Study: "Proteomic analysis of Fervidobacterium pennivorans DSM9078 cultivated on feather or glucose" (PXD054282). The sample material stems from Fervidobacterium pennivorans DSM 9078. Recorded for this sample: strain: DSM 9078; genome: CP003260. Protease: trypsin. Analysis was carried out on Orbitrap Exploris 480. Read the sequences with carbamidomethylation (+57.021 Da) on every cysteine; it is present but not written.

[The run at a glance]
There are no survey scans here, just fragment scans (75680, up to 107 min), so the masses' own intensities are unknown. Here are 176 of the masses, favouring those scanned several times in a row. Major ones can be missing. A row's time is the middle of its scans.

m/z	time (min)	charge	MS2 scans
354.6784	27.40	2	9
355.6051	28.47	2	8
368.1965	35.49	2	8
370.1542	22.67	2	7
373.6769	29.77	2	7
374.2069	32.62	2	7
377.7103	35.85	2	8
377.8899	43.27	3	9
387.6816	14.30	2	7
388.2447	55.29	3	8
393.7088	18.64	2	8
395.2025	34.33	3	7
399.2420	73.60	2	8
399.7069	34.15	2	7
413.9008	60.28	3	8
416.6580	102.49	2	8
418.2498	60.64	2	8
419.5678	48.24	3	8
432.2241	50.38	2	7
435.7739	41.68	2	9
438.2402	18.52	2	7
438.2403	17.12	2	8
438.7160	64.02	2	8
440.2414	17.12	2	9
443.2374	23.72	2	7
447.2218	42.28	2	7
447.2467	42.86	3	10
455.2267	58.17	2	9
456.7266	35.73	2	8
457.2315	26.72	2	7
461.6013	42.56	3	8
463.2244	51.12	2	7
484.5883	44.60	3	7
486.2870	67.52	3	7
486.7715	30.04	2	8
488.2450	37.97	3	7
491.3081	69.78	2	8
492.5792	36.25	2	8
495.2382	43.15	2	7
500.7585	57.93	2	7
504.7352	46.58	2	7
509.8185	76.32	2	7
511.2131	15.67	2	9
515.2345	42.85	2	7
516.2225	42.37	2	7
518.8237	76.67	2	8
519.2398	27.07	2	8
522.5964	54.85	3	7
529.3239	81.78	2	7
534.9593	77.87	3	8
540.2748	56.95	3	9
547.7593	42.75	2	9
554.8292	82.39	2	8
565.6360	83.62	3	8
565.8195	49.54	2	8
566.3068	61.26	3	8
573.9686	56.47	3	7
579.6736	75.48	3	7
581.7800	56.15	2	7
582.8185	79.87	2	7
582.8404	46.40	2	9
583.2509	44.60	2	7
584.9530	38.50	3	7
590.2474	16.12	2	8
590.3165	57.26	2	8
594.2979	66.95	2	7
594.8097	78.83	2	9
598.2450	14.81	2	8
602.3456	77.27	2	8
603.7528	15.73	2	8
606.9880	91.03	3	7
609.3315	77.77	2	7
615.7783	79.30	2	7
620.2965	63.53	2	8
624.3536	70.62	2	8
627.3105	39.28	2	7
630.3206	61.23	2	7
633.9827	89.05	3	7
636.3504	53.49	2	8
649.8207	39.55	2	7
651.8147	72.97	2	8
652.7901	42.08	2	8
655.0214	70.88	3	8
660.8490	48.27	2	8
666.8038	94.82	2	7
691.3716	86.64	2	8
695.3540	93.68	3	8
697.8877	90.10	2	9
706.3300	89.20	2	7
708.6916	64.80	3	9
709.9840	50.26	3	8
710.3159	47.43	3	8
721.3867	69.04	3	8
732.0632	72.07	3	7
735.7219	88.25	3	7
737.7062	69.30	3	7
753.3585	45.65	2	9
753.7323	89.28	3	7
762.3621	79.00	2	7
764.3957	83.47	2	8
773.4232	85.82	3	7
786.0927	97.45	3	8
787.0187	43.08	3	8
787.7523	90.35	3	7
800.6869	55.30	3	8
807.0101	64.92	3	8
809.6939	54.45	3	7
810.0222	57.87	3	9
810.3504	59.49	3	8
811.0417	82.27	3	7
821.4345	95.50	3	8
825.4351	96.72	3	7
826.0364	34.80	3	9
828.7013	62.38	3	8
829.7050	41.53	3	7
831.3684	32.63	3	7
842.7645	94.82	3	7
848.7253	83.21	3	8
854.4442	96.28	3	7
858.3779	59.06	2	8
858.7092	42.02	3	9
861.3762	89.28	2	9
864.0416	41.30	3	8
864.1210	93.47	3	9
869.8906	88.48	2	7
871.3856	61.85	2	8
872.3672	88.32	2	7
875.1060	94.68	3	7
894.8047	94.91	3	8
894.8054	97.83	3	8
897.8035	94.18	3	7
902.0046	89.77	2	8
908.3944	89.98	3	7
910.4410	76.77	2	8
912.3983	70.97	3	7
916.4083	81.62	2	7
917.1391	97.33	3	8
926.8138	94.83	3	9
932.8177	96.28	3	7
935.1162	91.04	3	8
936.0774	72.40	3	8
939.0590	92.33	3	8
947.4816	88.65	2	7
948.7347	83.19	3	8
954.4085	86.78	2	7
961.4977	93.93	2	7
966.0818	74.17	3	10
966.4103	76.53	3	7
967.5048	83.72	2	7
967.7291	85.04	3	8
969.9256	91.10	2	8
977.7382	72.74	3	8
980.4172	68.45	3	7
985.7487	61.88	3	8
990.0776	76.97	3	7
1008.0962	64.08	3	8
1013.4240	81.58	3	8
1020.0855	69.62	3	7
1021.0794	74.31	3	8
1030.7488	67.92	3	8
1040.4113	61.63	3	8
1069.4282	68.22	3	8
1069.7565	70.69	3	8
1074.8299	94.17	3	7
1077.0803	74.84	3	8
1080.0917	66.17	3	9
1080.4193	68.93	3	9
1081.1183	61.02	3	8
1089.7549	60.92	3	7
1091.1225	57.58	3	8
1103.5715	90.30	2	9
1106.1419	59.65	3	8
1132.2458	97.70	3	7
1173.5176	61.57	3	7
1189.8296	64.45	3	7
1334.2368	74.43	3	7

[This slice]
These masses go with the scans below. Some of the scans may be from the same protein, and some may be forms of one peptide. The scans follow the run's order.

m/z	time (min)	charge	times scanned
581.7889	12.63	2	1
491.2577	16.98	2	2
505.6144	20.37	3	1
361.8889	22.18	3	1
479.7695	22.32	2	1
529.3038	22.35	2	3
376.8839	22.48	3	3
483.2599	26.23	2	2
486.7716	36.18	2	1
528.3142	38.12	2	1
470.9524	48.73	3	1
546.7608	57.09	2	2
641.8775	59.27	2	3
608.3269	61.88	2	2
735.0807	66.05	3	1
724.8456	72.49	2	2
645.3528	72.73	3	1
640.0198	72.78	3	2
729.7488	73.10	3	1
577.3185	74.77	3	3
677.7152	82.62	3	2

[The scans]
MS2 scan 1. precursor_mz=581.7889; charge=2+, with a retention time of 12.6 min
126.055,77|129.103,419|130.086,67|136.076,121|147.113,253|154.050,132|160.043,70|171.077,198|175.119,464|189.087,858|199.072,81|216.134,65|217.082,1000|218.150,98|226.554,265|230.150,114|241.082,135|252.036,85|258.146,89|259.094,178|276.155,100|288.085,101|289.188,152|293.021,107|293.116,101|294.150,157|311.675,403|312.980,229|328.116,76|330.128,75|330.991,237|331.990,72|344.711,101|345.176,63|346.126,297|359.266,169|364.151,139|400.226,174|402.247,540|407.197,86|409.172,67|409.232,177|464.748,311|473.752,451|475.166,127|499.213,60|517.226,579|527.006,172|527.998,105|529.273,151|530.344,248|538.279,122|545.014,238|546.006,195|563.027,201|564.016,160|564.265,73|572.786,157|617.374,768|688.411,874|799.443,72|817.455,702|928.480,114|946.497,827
Putative peptide: SEEEASKGAVR (prob. 99%)
Source protein: Phosphotransacetylase (Ferpe_2063, H9UF16)
Labelled peaks:
y1 175.119
a2 189.087
b2-H2O 199.072
internal SK 216.134
b2 217.082
internal EE-H2O 241.082
internal EE 259.094
b3-H2O 328.116
internal EEA 330.128
y7++ 344.711
b3 346.126
y8-H2O++ 400.226
y4 402.247
y8++ 409.232
y9-H2O++ 464.748
y9++ 473.752
b4 475.166
y10-H2O++ 529.273
y5 530.344
y10++ 538.279
prec-H2O++ 572.786
y6 617.374
y7 688.411
y8-H2O 799.443
y8 817.455
y9-H2O 928.480
y9 946.497

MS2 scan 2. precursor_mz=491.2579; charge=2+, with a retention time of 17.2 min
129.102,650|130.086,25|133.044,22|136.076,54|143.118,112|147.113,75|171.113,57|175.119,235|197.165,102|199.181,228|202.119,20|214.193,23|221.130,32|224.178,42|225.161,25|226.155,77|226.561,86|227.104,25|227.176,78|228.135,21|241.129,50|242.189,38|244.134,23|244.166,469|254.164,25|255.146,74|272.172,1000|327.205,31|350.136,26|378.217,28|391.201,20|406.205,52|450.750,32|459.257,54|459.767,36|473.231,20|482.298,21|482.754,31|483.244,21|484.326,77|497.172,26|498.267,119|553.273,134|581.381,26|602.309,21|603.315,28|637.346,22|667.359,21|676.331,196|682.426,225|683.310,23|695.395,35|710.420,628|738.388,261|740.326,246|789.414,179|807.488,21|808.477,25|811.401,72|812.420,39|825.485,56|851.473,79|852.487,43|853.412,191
Putative peptide: KLGYEM[Oxidation]PK (prob. 99%)
Source protein: Phosphotransacetylase (Ferpe_2063, H9UF16)
Labelled peaks:
y1-H2O 129.102
y1-NH3 130.086
imm Y 136.076
y1 147.113
a2 214.193
b2-H2O 224.178
b2-NH3 225.161
y2-H2O 226.155
b2 242.189
y2 244.166
y3-CH4SO 327.205
y3 391.201
prec-CH4SO++ 459.257
y6-CH4SO 676.331
y5 683.310
y6 740.326
y7-CH4SO 789.414
y7 853.412

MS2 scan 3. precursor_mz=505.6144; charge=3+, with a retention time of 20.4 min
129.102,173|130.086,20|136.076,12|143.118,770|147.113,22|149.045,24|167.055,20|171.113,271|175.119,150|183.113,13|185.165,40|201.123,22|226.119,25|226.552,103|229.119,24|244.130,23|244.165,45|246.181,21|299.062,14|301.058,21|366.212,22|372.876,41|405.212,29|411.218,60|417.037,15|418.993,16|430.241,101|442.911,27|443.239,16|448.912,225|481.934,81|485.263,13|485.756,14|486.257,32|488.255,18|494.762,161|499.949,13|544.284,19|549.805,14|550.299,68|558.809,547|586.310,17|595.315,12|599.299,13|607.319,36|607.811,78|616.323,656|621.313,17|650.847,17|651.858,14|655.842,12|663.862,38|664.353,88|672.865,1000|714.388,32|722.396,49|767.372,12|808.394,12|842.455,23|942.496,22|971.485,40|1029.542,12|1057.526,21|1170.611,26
Putative peptide: AVLDKEQGLRTER (prob. 99%)
Source protein: Phosphotransacetylase (Ferpe_2063, H9UF16)
Labelled peaks:
a2 143.118
b2 171.113
y1 175.119
internal LD-CO 201.123
internal LD 229.119
internal DK 244.130
y6++ 366.212
y3 405.212
y10+++ 411.218
y7++ 430.241
y11+++ 448.912
y12+++ 481.934
y8-H2O++ 485.756
internal LDKE 486.257
y8++ 494.762
y4-NH3 544.284
y9-H2O++ 549.805
y9-NH3++ 550.299
y9++ 558.809
y10-H2O++ 607.319
y10-NH3++ 607.811
y10++ 616.323
y11-H2O++ 663.862
y11-NH3++ 664.353
y11++ 672.865
y6-NH3 714.388
y12++ 722.396
y7-NH3 842.455
y8-NH3 971.485

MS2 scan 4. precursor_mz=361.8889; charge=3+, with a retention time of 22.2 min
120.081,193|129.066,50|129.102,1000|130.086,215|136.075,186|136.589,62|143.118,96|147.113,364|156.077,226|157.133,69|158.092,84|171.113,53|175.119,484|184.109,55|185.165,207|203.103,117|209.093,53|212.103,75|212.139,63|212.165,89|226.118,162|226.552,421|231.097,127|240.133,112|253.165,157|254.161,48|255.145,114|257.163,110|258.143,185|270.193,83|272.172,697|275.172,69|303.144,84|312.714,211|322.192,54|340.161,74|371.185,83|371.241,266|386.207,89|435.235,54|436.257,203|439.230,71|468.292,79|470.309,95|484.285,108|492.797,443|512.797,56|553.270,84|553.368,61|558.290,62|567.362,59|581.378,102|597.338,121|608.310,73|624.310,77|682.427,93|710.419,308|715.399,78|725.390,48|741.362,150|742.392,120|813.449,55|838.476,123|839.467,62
Putative peptide: VIRPTLEQK (prob. 99%)
Source protein: Phosphotransacetylase (Ferpe_2063, H9UF16)
Labelled peaks:
y1-H2O 129.102
y1-NH3 130.086
y1 147.113
a2 185.165
y2-H2O 257.163
y2-NH3 258.143
y2 275.172
y3-H2O 386.207
y7++ 436.257
internal IRPT 468.292
y8-NH3++ 484.285
y8++ 492.797
b5 567.362
y6 715.399

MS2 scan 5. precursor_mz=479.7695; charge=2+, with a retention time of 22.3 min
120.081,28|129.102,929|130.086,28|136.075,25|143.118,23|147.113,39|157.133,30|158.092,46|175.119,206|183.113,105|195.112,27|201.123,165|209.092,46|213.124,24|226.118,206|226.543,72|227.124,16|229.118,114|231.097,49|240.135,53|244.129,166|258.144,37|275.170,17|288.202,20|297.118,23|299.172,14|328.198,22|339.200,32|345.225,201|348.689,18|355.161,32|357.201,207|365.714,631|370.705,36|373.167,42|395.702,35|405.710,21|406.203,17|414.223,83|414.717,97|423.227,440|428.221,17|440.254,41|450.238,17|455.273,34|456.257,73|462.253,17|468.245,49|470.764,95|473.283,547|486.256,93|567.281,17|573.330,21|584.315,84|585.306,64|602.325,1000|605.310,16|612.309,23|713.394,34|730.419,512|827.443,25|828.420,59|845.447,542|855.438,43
Putative peptide: LDKEQGLR (prob. 99%)
Source protein: Phosphotransacetylase (Ferpe_2063, H9UF16)
Labelled peaks:
y1-NH3 158.092
y1 175.119
a2 201.123
b2 229.118
internal KE-H2O 240.135
internal DK 244.129
internal KE 258.144
y2 288.202
internal QGL 299.172
y3-NH3 328.198
b3-H2O 339.200
y3 345.225
y6-NH3++ 357.201
y6++ 365.714
y7-H2O++ 414.223
y7-NH3++ 414.717
y7++ 423.227
y4-H2O 455.273
y4-NH3 456.257
b4-H2O 468.245
prec-H2O++ 470.764
y4 473.283
b4 486.256
y5-H2O 584.315
y5 602.325
y6-NH3 713.394
y6 730.419
y7-H2O 827.443
y7-NH3 828.420
y7 845.447

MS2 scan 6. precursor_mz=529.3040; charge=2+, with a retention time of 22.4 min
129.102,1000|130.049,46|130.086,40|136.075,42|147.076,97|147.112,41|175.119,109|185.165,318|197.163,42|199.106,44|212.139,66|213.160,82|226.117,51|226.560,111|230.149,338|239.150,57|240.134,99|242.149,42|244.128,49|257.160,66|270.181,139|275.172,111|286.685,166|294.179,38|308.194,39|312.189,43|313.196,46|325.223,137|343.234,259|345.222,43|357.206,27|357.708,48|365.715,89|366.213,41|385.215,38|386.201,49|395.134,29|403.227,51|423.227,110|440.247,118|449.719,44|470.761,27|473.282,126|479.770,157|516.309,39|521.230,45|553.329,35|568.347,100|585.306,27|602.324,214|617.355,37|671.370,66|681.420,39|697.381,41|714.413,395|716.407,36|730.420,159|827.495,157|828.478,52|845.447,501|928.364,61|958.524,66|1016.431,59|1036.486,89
Relative to scan 5, the neutral mass is about 99.07 Da heavier. The peaks in common include that scan's y1, y3, y4, y5, y6, y6++, y7 and y7++.
Putative peptide: VLDKEQGLR (prob. 99%)
Source protein: Phosphotransacetylase (Ferpe_2063, H9UF16)
Labelled peaks:
y1 175.119
a2 185.165
b2 213.160
y3 345.222
y6++ 365.715
internal KEQ 386.201
y7++ 423.227
y8-H2O++ 470.761
y4 473.282
y8++ 479.770
y5-NH3 585.306
y5 602.324
y6 730.420
y7 845.447
y8 958.524

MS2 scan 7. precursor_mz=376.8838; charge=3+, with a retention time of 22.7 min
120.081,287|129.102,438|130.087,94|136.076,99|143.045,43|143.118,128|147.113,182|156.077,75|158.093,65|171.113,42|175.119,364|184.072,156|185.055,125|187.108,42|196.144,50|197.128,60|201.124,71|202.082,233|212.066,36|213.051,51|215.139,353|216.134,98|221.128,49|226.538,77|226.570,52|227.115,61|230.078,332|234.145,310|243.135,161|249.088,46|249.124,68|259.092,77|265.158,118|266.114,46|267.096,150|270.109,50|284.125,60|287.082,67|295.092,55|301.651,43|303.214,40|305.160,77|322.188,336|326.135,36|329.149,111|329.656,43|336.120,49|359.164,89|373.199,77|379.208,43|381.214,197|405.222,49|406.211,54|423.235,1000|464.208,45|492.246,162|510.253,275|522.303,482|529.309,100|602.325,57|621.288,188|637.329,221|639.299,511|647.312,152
Compared with scan 6, this peptide measures about 71.04 Da heavier. The peaks in common include scan 6's y1, y5 and y7++.
Putative peptide: AVLDKEQGLR (prob. 95%)
Source protein: Phosphotransacetylase (Ferpe_2063, H9UF16)
Labelled peaks:
a2 143.118
y1-NH3 158.093
b2 171.113
y1 175.119
b4-H2O 381.214
y7++ 423.235
y9++ 529.309
y5 602.325

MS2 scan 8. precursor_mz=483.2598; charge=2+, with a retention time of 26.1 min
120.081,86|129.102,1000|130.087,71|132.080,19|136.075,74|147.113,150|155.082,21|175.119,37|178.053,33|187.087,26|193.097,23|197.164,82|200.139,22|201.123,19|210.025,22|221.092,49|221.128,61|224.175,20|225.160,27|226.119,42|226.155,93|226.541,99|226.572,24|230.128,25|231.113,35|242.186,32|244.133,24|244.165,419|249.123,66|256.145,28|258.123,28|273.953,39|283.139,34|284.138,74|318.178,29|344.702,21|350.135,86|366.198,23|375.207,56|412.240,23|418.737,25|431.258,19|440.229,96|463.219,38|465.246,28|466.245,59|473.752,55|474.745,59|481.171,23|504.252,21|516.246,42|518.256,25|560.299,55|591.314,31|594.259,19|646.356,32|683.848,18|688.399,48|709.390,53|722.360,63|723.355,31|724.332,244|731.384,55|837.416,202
Relative to scan 2, this peptide measures about 16.00 Da lighter. Shared peaks include that scan's b2, y1 and y2. Moved by the same mass: that scan's y3 to 375.207, y6 to 724.332, y7 to 837.416.
Putative peptide: KLGYEMPK (prob. 99%)
Source protein: Phosphotransacetylase (Ferpe_2063, H9UF16)
Labelled peaks:
y1-H2O 129.102
y1-NH3 130.087
imm Y 136.075
y1 147.113
b2-H2O 224.175
b2-NH3 225.160
y2-H2O 226.155
b2 242.186
y2 244.165
internal GYE 350.135
y3 375.207
internal LGYE 463.219
prec-NH3++ 474.745
internal GYEM 481.171
y4 504.252
b5 591.314
b6 722.360
y6 724.332
y7 837.416

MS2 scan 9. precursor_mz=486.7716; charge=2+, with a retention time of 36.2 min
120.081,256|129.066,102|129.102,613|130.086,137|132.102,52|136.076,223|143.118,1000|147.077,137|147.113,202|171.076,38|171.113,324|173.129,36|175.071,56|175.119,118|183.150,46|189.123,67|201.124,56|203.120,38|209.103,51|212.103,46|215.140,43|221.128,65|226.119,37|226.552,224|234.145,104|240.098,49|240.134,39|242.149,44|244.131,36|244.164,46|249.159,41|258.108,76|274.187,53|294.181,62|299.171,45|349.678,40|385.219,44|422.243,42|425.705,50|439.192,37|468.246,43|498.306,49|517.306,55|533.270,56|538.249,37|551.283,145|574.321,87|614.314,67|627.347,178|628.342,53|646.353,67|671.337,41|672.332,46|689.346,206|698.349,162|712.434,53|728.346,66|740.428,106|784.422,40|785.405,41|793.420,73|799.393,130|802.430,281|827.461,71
Putative peptide: AVLDKEQGL (prob. 99%)
Source protein: Phosphotransacetylase (Ferpe_2063, H9UF16)
Labelled peaks:
y1 132.102
a2 143.118
b2 171.113
y2 189.123
y3-H2O 299.171
y5 574.321
y6-H2O 671.337
y6 689.346
b7 784.422
y7-NH3 785.405
y7 802.430

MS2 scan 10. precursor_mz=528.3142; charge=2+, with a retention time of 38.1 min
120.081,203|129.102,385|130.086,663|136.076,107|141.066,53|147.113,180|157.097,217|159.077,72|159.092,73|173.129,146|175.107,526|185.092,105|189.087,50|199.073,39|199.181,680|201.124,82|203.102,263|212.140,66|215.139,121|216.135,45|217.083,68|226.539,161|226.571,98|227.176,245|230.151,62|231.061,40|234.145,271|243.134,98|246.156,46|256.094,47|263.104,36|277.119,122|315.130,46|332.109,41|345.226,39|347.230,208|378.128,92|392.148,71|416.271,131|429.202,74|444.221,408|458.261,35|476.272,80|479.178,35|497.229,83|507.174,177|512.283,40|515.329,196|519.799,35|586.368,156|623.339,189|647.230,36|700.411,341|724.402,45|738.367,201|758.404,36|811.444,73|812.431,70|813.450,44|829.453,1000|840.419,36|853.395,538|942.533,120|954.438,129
Putative peptide: IIENAVAVAR (prob. 99%)
Source protein: Phosphotransacetylase (Ferpe_2063, H9UF16)
Labelled peaks:
a2 199.181
b2 227.176
y2 246.156
internal ENA 315.130
y3 345.226
y5 515.329
prec-NH3++ 519.799
y6 586.368
b6-NH3 623.339
y7 700.411
y8-H2O 811.444
y8-NH3 812.431
y8 829.453
y9 942.533

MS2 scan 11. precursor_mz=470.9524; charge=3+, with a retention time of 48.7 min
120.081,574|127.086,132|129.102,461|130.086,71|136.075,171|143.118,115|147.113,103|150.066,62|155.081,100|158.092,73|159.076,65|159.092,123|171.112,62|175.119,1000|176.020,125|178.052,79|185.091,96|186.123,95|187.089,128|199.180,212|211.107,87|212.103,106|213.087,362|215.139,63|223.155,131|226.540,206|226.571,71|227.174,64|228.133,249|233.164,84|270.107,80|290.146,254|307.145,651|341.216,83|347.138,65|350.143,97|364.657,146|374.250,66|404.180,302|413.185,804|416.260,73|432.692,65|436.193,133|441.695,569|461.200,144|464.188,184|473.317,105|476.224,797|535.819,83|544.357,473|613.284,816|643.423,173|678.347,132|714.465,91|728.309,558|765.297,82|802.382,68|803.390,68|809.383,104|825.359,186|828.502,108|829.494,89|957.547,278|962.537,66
Putative peptide: VQIIENAVAVARK (prob. 90%)
Source protein: Phosphotransacetylase (Ferpe_2063, H9UF16)
Labelled peaks:
y1-H2O 129.102
y1-NH3 130.086
y1 147.113
b2-NH3 211.107
b2 228.133
b3 341.216
y3 374.250
y4 473.317
y10++ 535.819
y5 544.357
y6 643.423
y7 714.465
y8 828.502
y9 957.547

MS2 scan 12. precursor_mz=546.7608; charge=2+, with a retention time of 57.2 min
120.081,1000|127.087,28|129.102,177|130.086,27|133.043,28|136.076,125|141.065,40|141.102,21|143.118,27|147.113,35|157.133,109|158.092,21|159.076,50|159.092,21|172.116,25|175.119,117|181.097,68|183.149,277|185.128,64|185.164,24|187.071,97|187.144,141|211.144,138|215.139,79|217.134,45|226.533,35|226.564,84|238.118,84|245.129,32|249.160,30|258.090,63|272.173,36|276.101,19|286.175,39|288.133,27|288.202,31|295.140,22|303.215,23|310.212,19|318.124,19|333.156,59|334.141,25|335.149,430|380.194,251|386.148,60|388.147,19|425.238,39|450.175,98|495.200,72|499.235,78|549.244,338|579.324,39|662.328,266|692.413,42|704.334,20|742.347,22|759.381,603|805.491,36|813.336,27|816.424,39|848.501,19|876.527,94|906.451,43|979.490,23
Putative peptide: ADFPIVDCR (prob. 99%)
Source protein: Phosphotransacetylase (Ferpe_2063, H9UF16)
Labelled peaks:
imm F 120.081
imm C(cam) 133.043
y1-NH3 158.092
a2 159.076
y1 175.119
internal PI-CO 183.149
b2 187.071
internal PI 211.144
internal FP-CO 217.134
internal FP 245.129
internal PIV 310.212
y2-NH3 318.124
b3 334.141
y2 335.149
y6++ 380.194
internal PIVD 425.238
y3 450.175
y4 549.244
y5 662.328
y6-NH3 742.347
y6 759.381
y7 906.451

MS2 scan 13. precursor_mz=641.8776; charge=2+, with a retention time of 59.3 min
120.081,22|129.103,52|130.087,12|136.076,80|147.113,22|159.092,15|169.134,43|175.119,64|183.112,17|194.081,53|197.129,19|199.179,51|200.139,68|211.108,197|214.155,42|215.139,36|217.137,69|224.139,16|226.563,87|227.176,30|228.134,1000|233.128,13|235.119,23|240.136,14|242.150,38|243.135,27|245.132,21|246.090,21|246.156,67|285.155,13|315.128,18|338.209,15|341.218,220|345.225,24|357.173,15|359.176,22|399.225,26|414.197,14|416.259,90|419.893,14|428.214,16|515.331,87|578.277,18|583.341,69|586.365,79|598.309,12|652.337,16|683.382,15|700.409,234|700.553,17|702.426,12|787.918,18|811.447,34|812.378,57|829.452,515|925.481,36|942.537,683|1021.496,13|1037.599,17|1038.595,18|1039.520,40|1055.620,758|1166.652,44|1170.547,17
Compared with scan 11, this peptide measures about 128.09 Da lighter. The peaks in common include that scan's b2 and b3. Shifted by that mass: that scan's y3 to 246.156 (y2 here), y4 to 345.225 (y3 here), y5 to 416.259 (y4 here), y6 to 515.331 (y5 here), y7 to 586.365 (y6 here).
Putative peptide: VQIIENAVAVAR (prob. 99%)
Source protein: Phosphotransacetylase (Ferpe_2063, H9UF16)
Labelled peaks:
y1 175.119
internal II-CO 199.179
a2 200.139
b2-NH3 211.108
internal QI-CO 214.155
internal IE-CO 215.139
internal II 227.176
b2 228.134
internal QI 242.150
internal IE 243.135
y2 246.156
internal NAV 285.155
internal ENA 315.128
b3 341.218
y3 345.225
internal ENAV 414.197
y4 416.259
internal IENA 428.214
y5 515.331
b5 583.341
y6 586.365
y7-NH3 683.382
y7 700.409
y8-H2O 811.447
y8 829.452
y9 942.537
b10 1037.599
y10-NH3 1038.595
y10 1055.620
y11-NH3 1166.652
Further peaks fit a co-eluting peptide: IMNISFNDTTK, 2+, precursor 642.32. Ions: y1 147.113, b2 245.132, b3 359.176, y5 578.277, y7 812.378, y10 1170.547

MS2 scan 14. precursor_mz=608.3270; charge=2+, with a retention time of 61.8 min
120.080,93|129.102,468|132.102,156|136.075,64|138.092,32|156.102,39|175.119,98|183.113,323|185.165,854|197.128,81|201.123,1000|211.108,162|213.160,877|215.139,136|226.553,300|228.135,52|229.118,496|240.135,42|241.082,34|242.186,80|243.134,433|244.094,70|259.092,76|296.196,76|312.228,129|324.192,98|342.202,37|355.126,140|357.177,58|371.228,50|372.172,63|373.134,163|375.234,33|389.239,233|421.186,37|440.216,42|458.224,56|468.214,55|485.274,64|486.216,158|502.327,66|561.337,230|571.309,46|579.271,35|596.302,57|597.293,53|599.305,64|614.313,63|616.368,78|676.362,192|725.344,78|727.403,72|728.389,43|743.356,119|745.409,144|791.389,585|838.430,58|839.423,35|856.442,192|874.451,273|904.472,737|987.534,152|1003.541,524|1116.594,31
Putative peptide: EVIEENLKEL (prob. 99%)
Source protein: Phosphotransacetylase (Ferpe_2063, H9UF16)
Labelled peaks:
y1 132.102
a2 201.123
b2-H2O 211.108
b2 229.118
y2-H2O 243.134
b3-H2O 324.192
b3 342.202
internal EEN-H2O 355.126
internal ENL 357.177
y3-H2O 371.228
internal EEN 373.134
y3 389.239
internal ENLK 485.274
internal IEEN 486.216
y4 502.327
y5 616.368
y6-H2O 727.403
y6-NH3 728.389
y6 745.409
y7-H2O 856.442
y7 874.451
y8 987.534

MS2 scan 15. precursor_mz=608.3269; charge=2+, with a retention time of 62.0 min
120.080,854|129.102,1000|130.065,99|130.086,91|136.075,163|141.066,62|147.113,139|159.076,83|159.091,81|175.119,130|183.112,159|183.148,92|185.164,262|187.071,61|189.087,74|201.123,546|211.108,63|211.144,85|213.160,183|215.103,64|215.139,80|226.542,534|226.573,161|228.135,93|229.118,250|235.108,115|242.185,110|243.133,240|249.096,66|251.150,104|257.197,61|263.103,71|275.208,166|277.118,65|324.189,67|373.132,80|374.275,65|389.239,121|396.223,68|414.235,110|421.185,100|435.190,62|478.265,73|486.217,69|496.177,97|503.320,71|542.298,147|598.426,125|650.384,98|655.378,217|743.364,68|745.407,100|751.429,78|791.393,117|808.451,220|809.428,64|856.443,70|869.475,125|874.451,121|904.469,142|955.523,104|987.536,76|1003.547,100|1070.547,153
Same precursor as scan 14 and at about the same time. Recurring here: that scan's b2, y3, y6, y7 and y8.
Putative peptide: EVIEENLKEL (prob. 95%)
Source protein: Phosphotransacetylase (Ferpe_2063, H9UF16)
Labelled peaks:
a2 201.123
b2-H2O 211.108
b2 229.118
y2-H2O 243.133
b3-H2O 324.189
y3 389.239
y6 745.407
y7-H2O 856.443
y7 874.451
y8 987.536

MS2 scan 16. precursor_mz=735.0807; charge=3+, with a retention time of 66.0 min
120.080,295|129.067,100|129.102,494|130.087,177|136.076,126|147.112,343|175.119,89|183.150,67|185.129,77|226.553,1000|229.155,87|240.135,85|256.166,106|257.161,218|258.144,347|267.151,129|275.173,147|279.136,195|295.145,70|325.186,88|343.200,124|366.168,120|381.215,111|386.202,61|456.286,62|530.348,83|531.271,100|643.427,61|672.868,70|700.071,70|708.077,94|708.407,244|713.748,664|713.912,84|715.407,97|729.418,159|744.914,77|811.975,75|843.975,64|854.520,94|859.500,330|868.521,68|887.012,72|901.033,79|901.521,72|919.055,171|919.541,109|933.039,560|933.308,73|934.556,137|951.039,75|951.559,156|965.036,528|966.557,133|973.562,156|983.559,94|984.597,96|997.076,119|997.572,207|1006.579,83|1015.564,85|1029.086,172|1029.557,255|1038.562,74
Relative to scan 4, this peptide measures about 1119.58 Da heavier. Shared peaks include that scan's y1, y2 and y6.
Putative peptide: RLIFITDGGM[Oxidation]VIRPTLEQK (prob. 99%)
Source protein: Phosphotransacetylase (Ferpe_2063, H9UF16)
Labelled peaks:
imm F 120.080
y1-H2O 129.102
y1-NH3 130.087
y1 147.112
b4-NH3++ 257.161
y2-NH3 258.144
y2 275.173
y3-H2O 386.202
b4 530.348
b5 643.427
y12++ 672.868
prec-CH4SO+++ 713.748
y6 715.407
prec-NH3+++ 729.418
b13++ 744.914
b15++ 843.975
b7 859.500
b17++ 965.036
y8-H2O 966.557
b9 973.562
y8 984.597
y18-NH3++ 1015.564

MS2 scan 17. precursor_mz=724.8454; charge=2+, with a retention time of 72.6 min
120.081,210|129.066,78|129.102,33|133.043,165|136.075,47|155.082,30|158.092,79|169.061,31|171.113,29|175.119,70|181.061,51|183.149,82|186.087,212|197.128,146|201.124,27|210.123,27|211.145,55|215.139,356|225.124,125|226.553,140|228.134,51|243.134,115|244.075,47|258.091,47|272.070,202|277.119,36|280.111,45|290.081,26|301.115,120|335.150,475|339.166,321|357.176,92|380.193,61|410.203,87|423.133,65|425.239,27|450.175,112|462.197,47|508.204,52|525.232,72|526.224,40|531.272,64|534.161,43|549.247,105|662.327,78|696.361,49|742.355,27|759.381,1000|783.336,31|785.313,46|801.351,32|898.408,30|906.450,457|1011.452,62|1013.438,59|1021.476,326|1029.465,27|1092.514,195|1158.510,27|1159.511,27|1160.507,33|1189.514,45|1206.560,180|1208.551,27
Relative to scan 12, the neutral mass is about 356.17 Da heavier. The peaks in common include that scan's y1, y2, y3, y4, y5, y6, y6++ and y7.
Putative peptide: ELNADFPIVDCR (prob. 99%)
Source protein: Phosphotransacetylase (Ferpe_2063, H9UF16)
Labelled peaks:
imm F 120.081
imm C(cam) 133.043
y1-NH3 158.092
y1 175.119
internal PI-CO 183.149
internal NA 186.087
internal PI 211.145
a2 215.139
b2-H2O 225.124
internal LN 228.134
b2 243.134
internal NAD 301.115
y2 335.150
b3-H2O 339.166
b3 357.176
y6++ 380.193
b4-H2O 410.203
internal PIVD 425.239
y3 450.175
b5-H2O 525.232
y4 549.247
y5 662.327
y6-NH3 742.355
y6 759.381
y7 906.450
y8 1021.476
y9 1092.514
y10 1206.560

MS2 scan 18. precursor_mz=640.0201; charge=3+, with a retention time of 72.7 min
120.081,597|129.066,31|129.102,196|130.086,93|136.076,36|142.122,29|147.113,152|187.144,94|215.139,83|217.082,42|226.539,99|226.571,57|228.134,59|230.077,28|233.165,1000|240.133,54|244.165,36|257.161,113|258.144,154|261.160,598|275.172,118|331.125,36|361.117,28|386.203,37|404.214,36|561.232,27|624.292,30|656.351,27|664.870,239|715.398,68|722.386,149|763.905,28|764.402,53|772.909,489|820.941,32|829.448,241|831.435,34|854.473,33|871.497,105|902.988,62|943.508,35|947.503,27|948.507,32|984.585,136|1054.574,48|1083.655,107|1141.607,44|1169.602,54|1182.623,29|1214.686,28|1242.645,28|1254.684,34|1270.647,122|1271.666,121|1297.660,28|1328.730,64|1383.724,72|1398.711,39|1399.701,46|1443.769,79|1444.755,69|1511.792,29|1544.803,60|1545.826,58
Against scan 4, this peptide measures about 834.39 Da heavier. Shared peaks include that scan's y1, y2 and y6.
Putative peptide: IFITDGGMVIRPTLEQK (prob. 99%)
Source protein: Phosphotransacetylase (Ferpe_2063, H9UF16)
Labelled peaks:
imm F 120.081
y1-H2O 129.102
y1-NH3 130.086
y1 147.113
internal IT-CO 187.144
internal IT 215.139
internal TD 217.082
internal DGG 230.077
a2 233.165
y2-H2O 257.161
y2-NH3 258.144
b2 261.160
y2 275.172
internal TDGG 331.125
internal DGGM 361.117
y3-H2O 386.203
y3 404.214
y12-NH3++ 656.351
y12++ 664.870
y6 715.398
y13++ 722.386
y14-H2O++ 763.905
y14-NH3++ 764.402
y14++ 772.909
y15-NH3++ 820.941
y15++ 829.448
y7-NH3 854.473
y7 871.497
y16++ 902.988
y8 984.585
y9 1083.655
y10 1214.686
y11-NH3 1254.684
y12 1328.730
y13 1443.769
y14 1544.803

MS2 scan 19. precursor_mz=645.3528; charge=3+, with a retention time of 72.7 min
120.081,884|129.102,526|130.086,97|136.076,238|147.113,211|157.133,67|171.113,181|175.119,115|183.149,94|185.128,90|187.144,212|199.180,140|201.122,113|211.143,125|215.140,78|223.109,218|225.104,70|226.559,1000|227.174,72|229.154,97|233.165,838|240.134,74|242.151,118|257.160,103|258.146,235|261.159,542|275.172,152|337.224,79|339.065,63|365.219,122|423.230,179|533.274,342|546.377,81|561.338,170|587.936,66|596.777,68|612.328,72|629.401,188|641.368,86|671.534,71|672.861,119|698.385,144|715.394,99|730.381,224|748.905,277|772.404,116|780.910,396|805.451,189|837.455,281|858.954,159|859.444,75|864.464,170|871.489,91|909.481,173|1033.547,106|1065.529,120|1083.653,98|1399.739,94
Relative to scan 18, this peptide measures about 16.00 Da heavier. Shared peaks include scan 18's b2, y1, y2, y6, y7 and y9. Moved by the same mass, divided by the ion's charge: that scan's y12++ to 672.861, y13++ to 730.381, y14++ to 780.910, y15++ to 837.455.
Putative peptide: IFITDGGM[Oxidation]VIRPTLEQK (prob. 99%)
Source protein: Phosphotransacetylase (Ferpe_2063, H9UF16)
Labelled peaks:
imm F 120.081
y1-H2O 129.102
y1-NH3 130.086
y1 147.113
internal IT-CO 187.144
internal IT 215.140
a2 233.165
y2-H2O 257.160
y2-NH3 258.146
b2 261.159
y2 275.172
y12++ 672.861
y6-NH3 698.385
y6 715.394
y13++ 730.381
y14-CH4SO++ 748.905
y14-NH3++ 772.404
y14++ 780.910
y15-CH4SO++ 805.451
y15++ 837.455
y7 871.489
y9 1083.653
b13-H2O 1399.739

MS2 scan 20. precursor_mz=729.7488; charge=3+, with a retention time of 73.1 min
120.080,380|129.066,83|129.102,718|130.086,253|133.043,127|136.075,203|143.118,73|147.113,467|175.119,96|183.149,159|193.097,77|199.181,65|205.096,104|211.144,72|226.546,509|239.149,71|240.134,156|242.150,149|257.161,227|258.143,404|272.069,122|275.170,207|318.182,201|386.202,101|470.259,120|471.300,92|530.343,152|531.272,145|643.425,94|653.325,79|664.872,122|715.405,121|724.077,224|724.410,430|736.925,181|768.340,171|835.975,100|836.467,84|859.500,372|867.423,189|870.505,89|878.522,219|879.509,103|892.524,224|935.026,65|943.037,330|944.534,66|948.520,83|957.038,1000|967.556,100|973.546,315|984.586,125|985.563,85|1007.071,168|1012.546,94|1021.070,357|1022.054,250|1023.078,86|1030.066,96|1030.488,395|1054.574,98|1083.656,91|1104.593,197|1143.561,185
Relative to scan 16, the neutral mass is about 16.00 Da lighter. The peaks in common include that scan's b4, b5, b7, b9, y1, y2, y6 and y8. Moved by the same mass, divided by the ion's charge: scan 16's b13++ to 736.925, b15++ to 835.975, b17++ to 957.038, y12++ to 664.872.
Putative peptide: RLIFITDGGMVIRPTLEQK (prob. 99%)
Source protein: Phosphotransacetylase (Ferpe_2063, H9UF16)
Labelled peaks:
imm F 120.080
y1-H2O 129.102
y1-NH3 130.086
y1 147.113
b4-NH3++ 257.161
y2-NH3 258.143
y2 275.170
y3-H2O 386.202
b4 530.343
b5 643.425
y12++ 664.872
y6 715.405
prec-NH3+++ 724.077
prec-NH3+++ 13C 724.410
b13++ 736.925
b15++ 835.975
b7 859.500
b16++ 892.524
b17-NH3++ 948.520
b17++ 957.038
y8-NH3 967.556
b9 973.546
y8 984.586
y18-H2O++ 1007.071
b18-NH3++ 1012.546
b18++ 1021.070
y9 1083.656
b10 1104.593

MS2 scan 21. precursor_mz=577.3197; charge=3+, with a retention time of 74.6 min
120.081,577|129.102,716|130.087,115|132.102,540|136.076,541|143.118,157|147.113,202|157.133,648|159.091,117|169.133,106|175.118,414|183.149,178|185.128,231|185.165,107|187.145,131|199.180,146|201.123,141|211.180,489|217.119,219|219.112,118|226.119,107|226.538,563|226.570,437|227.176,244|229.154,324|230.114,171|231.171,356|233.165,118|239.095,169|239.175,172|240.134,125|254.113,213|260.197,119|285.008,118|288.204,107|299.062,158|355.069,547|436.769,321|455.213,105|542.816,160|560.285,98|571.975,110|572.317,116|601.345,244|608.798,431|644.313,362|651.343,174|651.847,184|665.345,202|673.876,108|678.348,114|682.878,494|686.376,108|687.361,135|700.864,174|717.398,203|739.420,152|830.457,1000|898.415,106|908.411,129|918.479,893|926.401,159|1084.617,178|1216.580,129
Putative peptide: unassigned

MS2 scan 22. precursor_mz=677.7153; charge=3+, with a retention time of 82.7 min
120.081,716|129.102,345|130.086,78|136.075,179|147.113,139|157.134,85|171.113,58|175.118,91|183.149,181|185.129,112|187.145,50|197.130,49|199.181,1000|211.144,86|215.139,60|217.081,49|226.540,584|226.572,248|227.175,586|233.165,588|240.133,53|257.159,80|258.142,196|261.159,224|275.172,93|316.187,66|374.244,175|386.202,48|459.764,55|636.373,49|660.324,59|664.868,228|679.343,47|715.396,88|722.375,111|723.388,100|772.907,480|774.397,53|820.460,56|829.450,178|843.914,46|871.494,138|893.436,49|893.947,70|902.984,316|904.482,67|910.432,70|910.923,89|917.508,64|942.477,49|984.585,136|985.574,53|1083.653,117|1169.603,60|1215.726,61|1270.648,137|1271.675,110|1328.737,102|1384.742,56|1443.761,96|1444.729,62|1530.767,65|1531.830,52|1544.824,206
Relative to scan 18, the neutral mass is about 113.09 Da heavier. Recurring here: that scan's y9, y12, y12++, y13, y14, y14++, y15++ and y16++. Shifted by that mass: scan 18's b2 to 374.244 (b3 here).
Putative peptide: LIFITDGGMVIRPTLEQK (prob. 99%)
Source protein: Phosphotransacetylase (Ferpe_2063, H9UF16)
Labelled peaks:
imm F 120.081
y1-H2O 129.102
y1-NH3 130.086
y1 147.113
internal IT-CO 187.145
internal IT-H2O 197.130
a2 199.181
internal IT 215.139
internal TD 217.081
b2 227.175
internal IF-CO 233.165
y2-H2O 257.159
y2-NH3 258.142
internal IF 261.159
y2 275.172
b3 374.244
y3-H2O 386.202
y12++ 664.868
y6 715.396
y14++ 772.907
y15++ 829.450
y7 871.494
y16++ 902.984
y8 984.585
y9 1083.653
y12 1328.737
y13 1443.761
y14 1544.824

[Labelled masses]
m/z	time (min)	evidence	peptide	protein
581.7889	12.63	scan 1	SEEEASKGAVR	Phosphotransacetylase (H9UF16)
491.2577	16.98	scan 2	KLGYEM[Oxidation]PK	Phosphotransacetylase (H9UF16)
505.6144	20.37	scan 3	AVLDKEQGLRTER	Phosphotransacetylase (H9UF16)
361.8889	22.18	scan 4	VIRPTLEQK	Phosphotransacetylase (H9UF16)
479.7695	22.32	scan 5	LDKEQGLR	Phosphotransacetylase (H9UF16)
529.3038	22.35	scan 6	VLDKEQGLR	Phosphotransacetylase (H9UF16)
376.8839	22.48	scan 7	AVLDKEQGLR	Phosphotransacetylase (H9UF16)
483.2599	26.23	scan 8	KLGYEMPK	Phosphotransacetylase (H9UF16)
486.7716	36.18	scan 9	AVLDKEQGL	Phosphotransacetylase (H9UF16)
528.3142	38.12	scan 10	IIENAVAVAR	Phosphotransacetylase (H9UF16)
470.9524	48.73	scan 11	VQIIENAVAVARK	Phosphotransacetylase (H9UF16)
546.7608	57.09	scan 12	ADFPIVDCR	Phosphotransacetylase (H9UF16)
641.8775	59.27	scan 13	VQIIENAVAVAR	Phosphotransacetylase (H9UF16)
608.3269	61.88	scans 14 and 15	EVIEENLKEL	Phosphotransacetylase (H9UF16)
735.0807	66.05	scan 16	RLIFITDGGM[Oxidation]VIRPTLEQK	Phosphotransacetylase (H9UF16)
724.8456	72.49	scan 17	ELNADFPIVDCR	Phosphotransacetylase (H9UF16)
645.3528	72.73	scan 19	IFITDGGM[Oxidation]VIRPTLEQK	Phosphotransacetylase (H9UF16)
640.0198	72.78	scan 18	IFITDGGMVIRPTLEQK	Phosphotransacetylase (H9UF16)
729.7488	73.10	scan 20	RLIFITDGGMVIRPTLEQK	Phosphotransacetylase (H9UF16)
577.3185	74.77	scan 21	unknown	-
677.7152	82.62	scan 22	LIFITDGGMVIRPTLEQK	Phosphotransacetylase (H9UF16)

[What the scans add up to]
- Scans 1, 2, 3, 4, 5, 6, 7, 8, 9, 10, 11, 12, 13, 14, 15, 16, 17, 18, 19, 20 and 22: 17 peptides of Phosphotransacetylase (Ferpe_2063, H9UF16). These scans cover residues 50-80, 103-115 and 130-168 of its 293 residues.